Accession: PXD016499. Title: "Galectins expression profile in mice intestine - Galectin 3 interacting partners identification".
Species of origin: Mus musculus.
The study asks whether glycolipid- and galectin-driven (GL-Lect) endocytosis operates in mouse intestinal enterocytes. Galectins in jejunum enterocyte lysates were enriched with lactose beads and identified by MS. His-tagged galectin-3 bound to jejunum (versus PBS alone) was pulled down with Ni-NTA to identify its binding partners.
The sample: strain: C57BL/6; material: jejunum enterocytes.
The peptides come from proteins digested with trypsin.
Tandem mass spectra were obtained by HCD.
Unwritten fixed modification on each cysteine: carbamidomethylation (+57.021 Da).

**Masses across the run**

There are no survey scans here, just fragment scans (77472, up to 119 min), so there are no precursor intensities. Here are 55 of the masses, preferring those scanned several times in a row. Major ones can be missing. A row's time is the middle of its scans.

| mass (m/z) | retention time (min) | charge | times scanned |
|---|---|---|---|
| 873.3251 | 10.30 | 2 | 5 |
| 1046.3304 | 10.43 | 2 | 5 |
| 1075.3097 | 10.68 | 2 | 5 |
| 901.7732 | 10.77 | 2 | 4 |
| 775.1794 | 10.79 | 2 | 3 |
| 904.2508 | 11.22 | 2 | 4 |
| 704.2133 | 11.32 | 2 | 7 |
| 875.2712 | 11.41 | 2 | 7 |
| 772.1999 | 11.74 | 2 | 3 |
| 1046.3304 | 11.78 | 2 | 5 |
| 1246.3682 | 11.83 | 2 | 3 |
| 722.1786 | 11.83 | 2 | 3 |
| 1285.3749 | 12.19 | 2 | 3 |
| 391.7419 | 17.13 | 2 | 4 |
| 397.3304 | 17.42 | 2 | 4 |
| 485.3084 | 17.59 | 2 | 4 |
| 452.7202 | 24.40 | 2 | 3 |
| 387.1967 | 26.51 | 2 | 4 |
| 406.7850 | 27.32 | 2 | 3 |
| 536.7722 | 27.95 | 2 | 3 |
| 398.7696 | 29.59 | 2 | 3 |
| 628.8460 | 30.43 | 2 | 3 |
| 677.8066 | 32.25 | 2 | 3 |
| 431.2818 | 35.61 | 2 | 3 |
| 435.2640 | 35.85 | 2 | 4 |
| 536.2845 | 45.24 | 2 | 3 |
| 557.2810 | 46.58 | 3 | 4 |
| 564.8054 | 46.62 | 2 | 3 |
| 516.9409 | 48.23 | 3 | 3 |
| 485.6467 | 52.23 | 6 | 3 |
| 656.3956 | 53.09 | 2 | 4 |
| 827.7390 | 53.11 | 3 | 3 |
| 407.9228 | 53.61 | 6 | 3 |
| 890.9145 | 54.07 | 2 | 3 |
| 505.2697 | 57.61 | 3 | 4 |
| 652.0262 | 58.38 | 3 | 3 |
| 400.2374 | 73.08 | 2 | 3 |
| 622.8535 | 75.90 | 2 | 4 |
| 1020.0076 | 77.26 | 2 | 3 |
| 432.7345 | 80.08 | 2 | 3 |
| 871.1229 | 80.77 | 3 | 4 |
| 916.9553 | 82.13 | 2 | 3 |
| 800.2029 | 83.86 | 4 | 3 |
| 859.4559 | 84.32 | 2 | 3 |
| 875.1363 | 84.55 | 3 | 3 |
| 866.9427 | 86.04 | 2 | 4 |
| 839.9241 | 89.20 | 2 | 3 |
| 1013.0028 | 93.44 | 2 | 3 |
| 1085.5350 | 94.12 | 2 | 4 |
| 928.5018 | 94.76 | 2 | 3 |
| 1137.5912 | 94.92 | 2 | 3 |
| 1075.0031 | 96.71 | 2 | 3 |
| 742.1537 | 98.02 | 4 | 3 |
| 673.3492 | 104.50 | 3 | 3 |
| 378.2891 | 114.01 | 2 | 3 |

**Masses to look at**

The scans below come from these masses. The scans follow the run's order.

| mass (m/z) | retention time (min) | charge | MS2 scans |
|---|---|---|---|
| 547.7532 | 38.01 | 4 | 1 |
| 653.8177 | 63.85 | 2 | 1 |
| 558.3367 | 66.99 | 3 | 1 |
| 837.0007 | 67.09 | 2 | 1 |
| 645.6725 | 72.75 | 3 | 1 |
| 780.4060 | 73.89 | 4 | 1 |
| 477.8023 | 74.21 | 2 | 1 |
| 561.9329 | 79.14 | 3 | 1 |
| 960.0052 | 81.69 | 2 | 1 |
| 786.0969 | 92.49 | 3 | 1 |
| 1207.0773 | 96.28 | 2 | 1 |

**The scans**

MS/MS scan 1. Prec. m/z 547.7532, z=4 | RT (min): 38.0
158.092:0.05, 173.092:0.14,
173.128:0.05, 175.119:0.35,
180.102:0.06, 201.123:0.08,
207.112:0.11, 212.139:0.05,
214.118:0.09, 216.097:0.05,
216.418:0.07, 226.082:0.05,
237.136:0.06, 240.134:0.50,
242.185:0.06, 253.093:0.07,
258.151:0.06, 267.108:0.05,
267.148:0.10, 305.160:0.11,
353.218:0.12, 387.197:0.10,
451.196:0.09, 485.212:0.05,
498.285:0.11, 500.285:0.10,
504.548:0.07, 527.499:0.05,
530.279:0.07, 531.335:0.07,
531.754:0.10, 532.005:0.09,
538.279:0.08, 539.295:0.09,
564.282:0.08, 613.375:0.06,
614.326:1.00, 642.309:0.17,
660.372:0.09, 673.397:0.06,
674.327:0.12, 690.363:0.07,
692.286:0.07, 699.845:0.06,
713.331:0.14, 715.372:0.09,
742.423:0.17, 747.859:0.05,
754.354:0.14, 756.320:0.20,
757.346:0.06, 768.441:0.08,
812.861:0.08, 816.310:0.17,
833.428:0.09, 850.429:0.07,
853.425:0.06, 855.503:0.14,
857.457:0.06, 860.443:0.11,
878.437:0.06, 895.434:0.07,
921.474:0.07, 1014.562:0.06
Rank 1: HDKTEDDADREAQLLEM(ox)R, 0.90
Peak assignments: 158.09 (y(1)-NH3) | 175.12 (y(1)) | 253.09 (b(2)) | 387.20 (y(3)-CH4SO) | 451.20 (y(3)) | 500.29 (y(4)-CH4SO) | 504.55 (b(13)^3) | 531.75 (parent-CH4SO^4) | 532.01 (parent-CH4SO^4 isotope) | 564.28 (y(4)) | 692.29 (b(12)^2) | 756.32 (b(13)^2) | 812.86 (b(14)^2)

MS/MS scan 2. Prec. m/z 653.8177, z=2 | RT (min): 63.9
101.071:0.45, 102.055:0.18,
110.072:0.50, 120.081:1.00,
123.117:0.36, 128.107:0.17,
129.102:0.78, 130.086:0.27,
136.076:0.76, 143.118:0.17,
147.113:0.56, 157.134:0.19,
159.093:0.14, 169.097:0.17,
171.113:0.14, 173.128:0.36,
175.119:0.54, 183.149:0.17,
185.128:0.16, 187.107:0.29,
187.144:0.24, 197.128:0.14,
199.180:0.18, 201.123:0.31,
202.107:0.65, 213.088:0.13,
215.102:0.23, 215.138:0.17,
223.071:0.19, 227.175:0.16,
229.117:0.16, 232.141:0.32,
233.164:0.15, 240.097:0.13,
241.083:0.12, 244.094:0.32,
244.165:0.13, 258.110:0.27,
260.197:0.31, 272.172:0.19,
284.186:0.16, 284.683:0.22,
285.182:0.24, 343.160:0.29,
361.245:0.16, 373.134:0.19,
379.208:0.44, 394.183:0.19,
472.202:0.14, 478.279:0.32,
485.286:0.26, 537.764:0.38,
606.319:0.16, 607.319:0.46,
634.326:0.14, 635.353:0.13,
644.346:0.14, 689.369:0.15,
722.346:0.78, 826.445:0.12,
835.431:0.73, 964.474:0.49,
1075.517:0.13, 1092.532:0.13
Rank 1: VDQELDEVFGR, 0.99
Peak assignments: 101.07 (immonium Q) | 102.06 (immonium E) | 120.08 (immonium F) | 175.12 (y(1)) | 187.11 (a(2)) | 215.10 (b(2)) | 232.14 (y(2)) | 343.16 (b(3)) | 373.13 (int DQE) | 379.21 (y(3)) | 472.20 (b(4)) | 478.28 (y(4)) | 537.76 (y(9)-H2O^2) | 607.32 (y(5)) | 722.35 (y(6)) | 835.43 (y(7)) | 964.47 (y(8)) | 1092.53 (y(9))

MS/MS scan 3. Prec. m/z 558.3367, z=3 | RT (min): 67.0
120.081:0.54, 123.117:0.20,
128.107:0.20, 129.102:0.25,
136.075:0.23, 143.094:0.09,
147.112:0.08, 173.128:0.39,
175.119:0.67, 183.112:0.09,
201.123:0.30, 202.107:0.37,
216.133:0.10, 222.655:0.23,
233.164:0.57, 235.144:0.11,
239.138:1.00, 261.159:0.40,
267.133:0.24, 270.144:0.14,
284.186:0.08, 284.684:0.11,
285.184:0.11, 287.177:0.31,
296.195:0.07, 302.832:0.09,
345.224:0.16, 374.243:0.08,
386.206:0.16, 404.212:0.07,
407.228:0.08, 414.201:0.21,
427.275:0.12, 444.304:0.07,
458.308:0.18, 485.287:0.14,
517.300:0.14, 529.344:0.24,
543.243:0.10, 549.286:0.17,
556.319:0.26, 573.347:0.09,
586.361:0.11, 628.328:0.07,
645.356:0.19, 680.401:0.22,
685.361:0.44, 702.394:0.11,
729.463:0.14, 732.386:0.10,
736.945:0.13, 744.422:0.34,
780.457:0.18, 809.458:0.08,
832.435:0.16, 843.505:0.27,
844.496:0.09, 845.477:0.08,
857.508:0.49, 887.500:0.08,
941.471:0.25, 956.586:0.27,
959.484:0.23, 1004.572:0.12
Rank 1: LSLSTSKLNSLAIGLR, 0.99
Peak assignments: 173.13 (a(2)) | 175.12 (y(1)) | 183.11 (b(2)-H2O) | 201.12 (b(2)) | 296.20 (b(3)-H2O) | 345.22 (y(3)) | 386.21 (int NSLA) | 404.21 (int STSK) | 458.31 (y(4)) | 529.34 (y(5)) | 586.36 (y(11)^2) | 680.40 (y(13)^2) | 729.46 (y(7)) | 736.95 (y(14)^2) | 780.46 (y(15)^2) | 843.51 (y(8)) | 956.59 (y(9))

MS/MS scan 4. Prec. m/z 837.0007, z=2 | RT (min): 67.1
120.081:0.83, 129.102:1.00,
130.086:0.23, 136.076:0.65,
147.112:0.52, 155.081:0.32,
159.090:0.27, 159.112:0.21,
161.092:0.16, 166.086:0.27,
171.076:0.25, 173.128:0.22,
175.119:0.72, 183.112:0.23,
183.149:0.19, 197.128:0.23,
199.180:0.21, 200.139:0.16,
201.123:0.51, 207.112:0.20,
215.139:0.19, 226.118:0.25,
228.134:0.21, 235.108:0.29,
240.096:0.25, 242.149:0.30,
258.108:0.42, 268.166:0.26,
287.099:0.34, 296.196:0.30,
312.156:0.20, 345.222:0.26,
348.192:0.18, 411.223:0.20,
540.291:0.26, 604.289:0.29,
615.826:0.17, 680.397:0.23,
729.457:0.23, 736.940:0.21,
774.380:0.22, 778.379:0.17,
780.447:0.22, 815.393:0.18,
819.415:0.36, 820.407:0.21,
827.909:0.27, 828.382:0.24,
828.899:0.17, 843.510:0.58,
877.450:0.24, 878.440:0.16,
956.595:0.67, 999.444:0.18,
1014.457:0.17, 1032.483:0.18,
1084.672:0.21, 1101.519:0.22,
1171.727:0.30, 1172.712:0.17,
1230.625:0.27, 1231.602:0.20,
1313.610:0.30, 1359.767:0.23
The same neutral mass as scan 3, in a different charge state and at about the same time. The peaks in common include that scan's y(1), y(3), y(7), y(8), y(9), y(13)^2, y(14)^2 and y(15)^2.
Rank 1: LSLSTSKLNSLAIGLR, 0.99
Peak assignments: 173.13 (a(2)) | 175.12 (y(1)) | 183.11 (b(2)-H2O) | 201.12 (b(2)) | 242.15 (int AIG) | 296.20 (b(3)-H2O) | 345.22 (y(3)) | 680.40 (y(13)^2) | 729.46 (y(7)) | 736.94 (y(14)^2) | 780.45 (y(15)^2) | 843.51 (y(8)) | 956.60 (y(9)) | 1084.67 (y(10)) | 1171.73 (y(11))

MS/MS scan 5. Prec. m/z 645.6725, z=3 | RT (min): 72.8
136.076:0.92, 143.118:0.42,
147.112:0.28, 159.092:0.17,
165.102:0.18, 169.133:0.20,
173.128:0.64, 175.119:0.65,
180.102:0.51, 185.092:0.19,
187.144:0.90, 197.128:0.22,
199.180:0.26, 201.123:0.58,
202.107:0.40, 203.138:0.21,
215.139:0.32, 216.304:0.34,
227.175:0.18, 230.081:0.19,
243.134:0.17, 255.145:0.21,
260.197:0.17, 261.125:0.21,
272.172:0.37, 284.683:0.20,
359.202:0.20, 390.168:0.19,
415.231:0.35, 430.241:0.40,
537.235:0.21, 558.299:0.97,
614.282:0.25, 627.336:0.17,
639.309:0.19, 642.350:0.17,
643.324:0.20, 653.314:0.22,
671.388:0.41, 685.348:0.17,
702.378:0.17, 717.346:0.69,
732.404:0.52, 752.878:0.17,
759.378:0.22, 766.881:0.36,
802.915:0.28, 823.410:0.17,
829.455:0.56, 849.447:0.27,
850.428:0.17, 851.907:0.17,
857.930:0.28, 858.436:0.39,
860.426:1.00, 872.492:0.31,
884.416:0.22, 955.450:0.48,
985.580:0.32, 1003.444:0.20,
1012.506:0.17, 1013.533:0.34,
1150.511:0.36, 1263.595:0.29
Rank 1: IM(ox)EFIKENHFQVLSLA, 0.90
Peak assignments: 197.13 (b(2)-CH4SO) | 203.14 (y(2)) | 261.13 (b(2)) | 390.17 (b(3)) | 537.24 (b(4)) | 653.31 (b(10)^2) | 717.35 (b(11)^2) | 766.88 (b(12)^2) | 857.93 (b(14)-H2O^2) | 858.44 (b(14)-H2O^2 isotope)

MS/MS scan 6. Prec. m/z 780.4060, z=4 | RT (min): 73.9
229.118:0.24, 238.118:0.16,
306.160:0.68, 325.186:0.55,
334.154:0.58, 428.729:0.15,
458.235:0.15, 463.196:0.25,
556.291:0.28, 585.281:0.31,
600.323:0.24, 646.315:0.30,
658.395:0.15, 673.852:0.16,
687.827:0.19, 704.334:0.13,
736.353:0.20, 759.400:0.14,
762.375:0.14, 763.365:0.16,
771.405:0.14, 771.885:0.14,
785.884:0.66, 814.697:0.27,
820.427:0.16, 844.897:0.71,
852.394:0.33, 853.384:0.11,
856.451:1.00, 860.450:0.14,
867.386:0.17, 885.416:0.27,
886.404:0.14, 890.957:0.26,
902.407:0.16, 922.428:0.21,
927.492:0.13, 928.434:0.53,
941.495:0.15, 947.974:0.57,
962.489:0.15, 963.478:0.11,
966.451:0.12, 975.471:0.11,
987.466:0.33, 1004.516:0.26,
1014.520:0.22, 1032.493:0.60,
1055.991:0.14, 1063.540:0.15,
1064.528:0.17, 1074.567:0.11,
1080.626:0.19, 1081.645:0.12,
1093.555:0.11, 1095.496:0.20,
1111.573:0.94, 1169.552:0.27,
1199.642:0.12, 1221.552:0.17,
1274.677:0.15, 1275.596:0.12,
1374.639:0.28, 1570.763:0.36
Rank 1: IYDPNHSRYEVPVPLNIPSAPLSTPEGR, 0.90
Peak assignments: 325.19 (int PLN) | 428.73 (y(8)^2) | 458.24 (y(4)) | 556.29 (y(11)^2) | 646.32 (y(6)) | 687.83 (b(11)^2) | 736.35 (b(12)^2) | 759.40 (y(7)) | 785.88 (b(13)^2) | 856.45 (y(8)) | 890.96 (b(15)^2) | 927.49 (y(9)) | 947.97 (b(16)^2) | 966.45 (b(8)-NH3) | 1004.52 (b(17)^2) | 1014.52 (y(10)) | 1093.56 (y(11)-H2O) | 1111.57 (y(11)) | 1374.64 (b(11)) | 1570.76 (b(13))
Apparently also in the isolation window: FWEVISDEHGIDPTGTYHGDSDLQLER [z=4] - 334.15 (b(2)) | 463.20 (b(3)) | 860.45 (y(7)) | 975.47 (y(8)) | 1032.49 (y(9)) | 1169.55 (y(10))

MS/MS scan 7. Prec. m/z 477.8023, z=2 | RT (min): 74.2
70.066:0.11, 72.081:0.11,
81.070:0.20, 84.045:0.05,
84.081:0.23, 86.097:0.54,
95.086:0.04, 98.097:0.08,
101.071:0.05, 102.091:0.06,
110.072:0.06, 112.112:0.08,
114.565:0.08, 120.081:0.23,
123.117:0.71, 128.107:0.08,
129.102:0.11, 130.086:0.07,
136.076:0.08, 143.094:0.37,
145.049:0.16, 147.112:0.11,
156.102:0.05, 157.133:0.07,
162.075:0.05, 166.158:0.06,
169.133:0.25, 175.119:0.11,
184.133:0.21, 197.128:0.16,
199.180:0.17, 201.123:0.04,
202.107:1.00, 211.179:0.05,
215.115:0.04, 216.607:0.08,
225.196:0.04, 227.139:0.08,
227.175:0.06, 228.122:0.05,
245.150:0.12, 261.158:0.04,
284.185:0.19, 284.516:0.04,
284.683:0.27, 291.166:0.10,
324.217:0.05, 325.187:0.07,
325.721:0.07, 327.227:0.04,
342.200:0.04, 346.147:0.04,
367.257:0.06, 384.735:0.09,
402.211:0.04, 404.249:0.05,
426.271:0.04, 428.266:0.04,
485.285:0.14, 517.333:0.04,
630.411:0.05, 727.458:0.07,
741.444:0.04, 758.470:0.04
Rank 1: (+26)-VAQLLIGSK, 0.70
Peak assignments: 72.08 (immonium V) | 84.05 (immonium Q-NH3) | 84.08 (immonium K-NH3) | 86.10 (immonium L/I) | 98.10 (a(1)) | 101.07 (immonium Q) | 129.10 (y(1)-H2O) | 130.09 (y(1)-NH3) | 147.11 (y(1)) | 169.13 (a(2)) | 197.13 (b(2)) | 291.17 (y(3)) | 325.19 (b(3)) | 404.25 (y(4)) | 426.27 (int AQLL) | 517.33 (y(5)) | 630.41 (y(6)) | 741.44 (y(7)-NH3) | 758.47 (y(7))

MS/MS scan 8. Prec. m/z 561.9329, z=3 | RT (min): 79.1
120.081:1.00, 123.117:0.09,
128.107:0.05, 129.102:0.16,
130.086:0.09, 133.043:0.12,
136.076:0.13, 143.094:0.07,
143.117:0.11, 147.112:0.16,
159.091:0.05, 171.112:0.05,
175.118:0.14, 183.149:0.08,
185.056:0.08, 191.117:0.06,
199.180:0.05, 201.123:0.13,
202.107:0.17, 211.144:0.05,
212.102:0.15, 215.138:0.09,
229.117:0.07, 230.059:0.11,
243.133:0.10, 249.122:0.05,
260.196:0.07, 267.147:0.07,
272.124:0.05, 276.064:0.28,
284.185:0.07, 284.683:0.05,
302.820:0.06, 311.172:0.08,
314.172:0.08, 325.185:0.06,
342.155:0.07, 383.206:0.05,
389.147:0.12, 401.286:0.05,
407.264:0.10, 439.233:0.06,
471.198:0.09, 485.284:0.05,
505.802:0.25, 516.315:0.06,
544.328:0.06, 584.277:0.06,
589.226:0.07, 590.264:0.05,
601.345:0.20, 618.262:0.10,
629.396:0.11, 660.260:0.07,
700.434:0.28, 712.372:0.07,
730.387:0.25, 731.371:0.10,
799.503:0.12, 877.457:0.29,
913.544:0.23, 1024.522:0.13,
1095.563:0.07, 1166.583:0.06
Rank 1: CDLEAAFFEGHFLK, 0.99
Peak assignments: 120.08 (immonium F) | 129.10 (y(1)-H2O) | 130.09 (y(1)-NH3) | 133.04 (a(1)) | 147.11 (y(1)) | 201.12 (int DL-CO) | 215.14 (int LE-CO) | 229.12 (int DL) | 243.13 (int LE) | 260.20 (y(2)) | 272.12 (int EAA) | 276.06 (b(2)) | 314.17 (int LEA) | 342.16 (int GHF) | 389.15 (b(3)) | 407.26 (y(3)) | 439.23 (y(7)^2) | 471.20 (int FEGH) | 544.33 (y(4)) | 589.23 (b(5)) | 601.35 (y(5)) | 660.26 (b(6)) | 712.37 (y(6)-H2O) | 730.39 (y(6)) | 877.46 (y(7)) | 1024.52 (y(8)) | 1095.56 (y(9))
Apparently also in the isolation window: LPNVALDLLR [z=2] - 175.12 (y(1)) | 211.14 (b(2)) | 325.19 (b(3)) | 401.29 (y(3)) | 516.32 (y(4)) | 629.40 (y(5)) | 700.43 (y(6)) | 799.50 (y(7)) | 913.54 (y(8))

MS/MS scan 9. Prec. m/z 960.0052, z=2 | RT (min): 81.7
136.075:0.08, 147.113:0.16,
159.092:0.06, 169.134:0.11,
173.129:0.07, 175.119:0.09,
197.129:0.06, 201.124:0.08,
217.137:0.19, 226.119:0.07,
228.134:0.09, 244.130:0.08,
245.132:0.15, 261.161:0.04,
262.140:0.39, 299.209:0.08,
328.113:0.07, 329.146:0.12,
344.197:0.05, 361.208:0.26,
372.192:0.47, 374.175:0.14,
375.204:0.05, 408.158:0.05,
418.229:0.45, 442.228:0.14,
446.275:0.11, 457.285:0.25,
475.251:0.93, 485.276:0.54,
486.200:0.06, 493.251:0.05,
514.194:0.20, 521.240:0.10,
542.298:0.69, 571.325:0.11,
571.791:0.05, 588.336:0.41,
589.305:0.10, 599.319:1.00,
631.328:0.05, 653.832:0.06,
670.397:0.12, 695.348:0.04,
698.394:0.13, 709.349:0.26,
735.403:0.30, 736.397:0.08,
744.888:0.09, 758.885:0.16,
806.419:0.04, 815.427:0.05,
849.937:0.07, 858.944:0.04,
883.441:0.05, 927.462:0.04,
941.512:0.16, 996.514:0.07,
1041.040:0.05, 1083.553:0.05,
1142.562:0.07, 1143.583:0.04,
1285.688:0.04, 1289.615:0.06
Against scan 5, the neutral mass is about 16.00 Da lighter. Shifted by that mass, divided by the ion's charge: that scan's b(2) to 245.13, b(3) to 374.18, b(4) to 521.24, b(11)^2 to 709.35, b(12)^2 to 758.89.
Rank 1: IMEFIKENHFQVLSLA, 0.90
Peak assignments: 217.14 (a(2)) | 245.13 (b(2)) | 374.18 (b(3)) | 493.25 (a(4)) | 521.24 (b(4)) | 571.79 (b(9)^2) | 709.35 (b(11)^2) | 758.89 (b(12)^2) | 806.42 (b(13)-H2O^2) | 815.43 (b(13)^2) | 849.94 (b(14)-H2O^2) | 858.94 (b(14)^2) | 1142.56 (b(9)) | 1285.69 (y(11))

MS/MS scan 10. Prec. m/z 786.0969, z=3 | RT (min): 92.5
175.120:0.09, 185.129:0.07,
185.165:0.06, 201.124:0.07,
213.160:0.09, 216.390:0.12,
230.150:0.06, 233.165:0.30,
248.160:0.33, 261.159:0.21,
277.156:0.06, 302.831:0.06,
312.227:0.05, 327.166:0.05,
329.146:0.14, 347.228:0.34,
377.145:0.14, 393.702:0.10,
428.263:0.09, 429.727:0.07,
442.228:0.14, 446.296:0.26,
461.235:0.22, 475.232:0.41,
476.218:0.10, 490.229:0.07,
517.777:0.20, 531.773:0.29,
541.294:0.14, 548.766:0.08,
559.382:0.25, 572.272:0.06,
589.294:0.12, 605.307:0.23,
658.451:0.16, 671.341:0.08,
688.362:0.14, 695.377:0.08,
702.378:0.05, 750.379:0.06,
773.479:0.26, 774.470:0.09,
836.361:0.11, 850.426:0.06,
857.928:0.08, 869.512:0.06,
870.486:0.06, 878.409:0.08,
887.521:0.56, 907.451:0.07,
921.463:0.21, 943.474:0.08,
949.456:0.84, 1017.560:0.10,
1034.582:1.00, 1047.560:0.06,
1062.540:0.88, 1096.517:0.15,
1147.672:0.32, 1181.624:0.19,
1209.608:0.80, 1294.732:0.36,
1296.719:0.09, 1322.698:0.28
Rank 1: IASRPTCYLFLFNDVLVVTK, 0.99
Peak assignments: 185.13 (b(2)) | 185.17 (int VL-CO) | 201.12 (int VT) | 213.16 (int VL) | 230.15 (y(2)-H2O) | 233.17 (int LF-CO) | 248.16 (y(2)) | 261.16 (int LF) | 277.16 (int YL) | 312.23 (int VLV) | 329.15 (int NDV) | 347.23 (y(3)) | 377.15 (int FND) | 393.70 (b(7)^2) | 428.26 (b(4)) | 442.23 (int NDVL) | 446.30 (y(4)) | 475.23 (b(8)^2) | 476.22 (int FNDV) | 490.23 (int LFND) | 531.77 (b(9)^2) | 559.38 (y(5)) | 605.31 (b(10)^2) | 658.45 (y(6)) | 773.48 (y(7)) | 869.51 (y(8)-H2O) | 870.49 (y(8)-NH3) | 887.52 (y(8)) | 921.46 (a(8)) | 949.46 (b(8)) | 1017.56 (y(9)-NH3) | 1034.58 (y(9)) | 1062.54 (b(9)) | 1147.67 (y(10)) | 1209.61 (b(10)) | 1294.73 (y(11)) | 1322.70 (b(11))

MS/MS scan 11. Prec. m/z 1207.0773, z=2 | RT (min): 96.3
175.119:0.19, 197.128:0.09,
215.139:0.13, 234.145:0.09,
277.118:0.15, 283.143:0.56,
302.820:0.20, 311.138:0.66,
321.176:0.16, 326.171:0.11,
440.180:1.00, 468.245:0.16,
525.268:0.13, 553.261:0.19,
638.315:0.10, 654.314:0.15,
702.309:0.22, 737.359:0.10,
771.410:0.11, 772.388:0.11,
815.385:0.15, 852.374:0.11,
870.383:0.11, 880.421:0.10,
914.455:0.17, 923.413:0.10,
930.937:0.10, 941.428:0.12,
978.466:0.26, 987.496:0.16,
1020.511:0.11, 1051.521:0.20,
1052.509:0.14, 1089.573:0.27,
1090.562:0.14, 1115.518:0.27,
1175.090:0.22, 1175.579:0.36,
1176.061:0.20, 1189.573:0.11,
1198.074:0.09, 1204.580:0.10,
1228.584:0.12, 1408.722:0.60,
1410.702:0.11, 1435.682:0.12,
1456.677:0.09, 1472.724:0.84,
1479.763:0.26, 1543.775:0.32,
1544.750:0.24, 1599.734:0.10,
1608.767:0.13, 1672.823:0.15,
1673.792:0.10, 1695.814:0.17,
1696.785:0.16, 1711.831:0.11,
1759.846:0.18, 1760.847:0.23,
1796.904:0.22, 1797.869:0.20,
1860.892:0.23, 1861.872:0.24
Rank 1: YFEITSEAPFLHYLSM(ox)FSSK, 0.99
Peak assignments: 197.13 (int IT-H2O) | 215.14 (int IT) | 234.15 (y(2)) | 277.12 (int FE) | 283.14 (a(2)) | 311.14 (b(2)) | 321.18 (y(3)) | 440.18 (b(3)) | 468.25 (y(4)) | 525.27 (a(4)) | 553.26 (b(4)) | 638.32 (y(6)-CH4SO) | 654.31 (b(5)) | 702.31 (y(6)) | 772.39 (y(13)^2) | 815.39 (y(7)) | 852.37 (b(7)-H2O) | 870.38 (b(7)) | 880.42 (y(15)^2) | 914.46 (y(8)-CH4SO) | 923.41 (b(8)-H2O) | 930.94 (y(16)^2) | 941.43 (b(8)) | 978.47 (y(8)) | 987.50 (y(17)^2) | 1051.52 (y(9)-CH4SO) | 1115.52 (y(9)) | 1198.07 (parent-H2O^2) | 1228.58 (y(10)) | 1408.72 (y(12)-CH4SO) | 1435.68 (b(12)) | 1472.72 (y(12)) | 1479.76 (y(13)-CH4SO) | 1543.78 (y(13)) | 1672.82 (y(14)) | 1711.83 (b(14)) | 1759.85 (y(15)) | 1760.85 (y(15) isotope) | 1860.89 (y(16))

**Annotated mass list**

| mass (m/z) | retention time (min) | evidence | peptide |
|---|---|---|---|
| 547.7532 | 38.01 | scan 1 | HDKTEDDADREAQLLEM(ox)R |
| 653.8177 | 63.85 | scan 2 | VDQELDEVFGR |
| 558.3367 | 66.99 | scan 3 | LSLSTSKLNSLAIGLR |
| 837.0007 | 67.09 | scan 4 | LSLSTSKLNSLAIGLR |
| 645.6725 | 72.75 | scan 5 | IM(ox)EFIKENHFQVLSLA |
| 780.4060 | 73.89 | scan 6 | IYDPNHSRYEVPVPLNIPSAPLSTPEGR |
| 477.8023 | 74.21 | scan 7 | (+26)-VAQLLIGSK (uncertain) |
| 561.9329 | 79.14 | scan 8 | CDLEAAFFEGHFLK |
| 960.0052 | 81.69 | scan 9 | IMEFIKENHFQVLSLA |
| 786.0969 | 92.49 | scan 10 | IASRPTCYLFLFNDVLVVTK |
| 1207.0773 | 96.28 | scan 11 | YFEITSEAPFLHYLSM(ox)FSSK |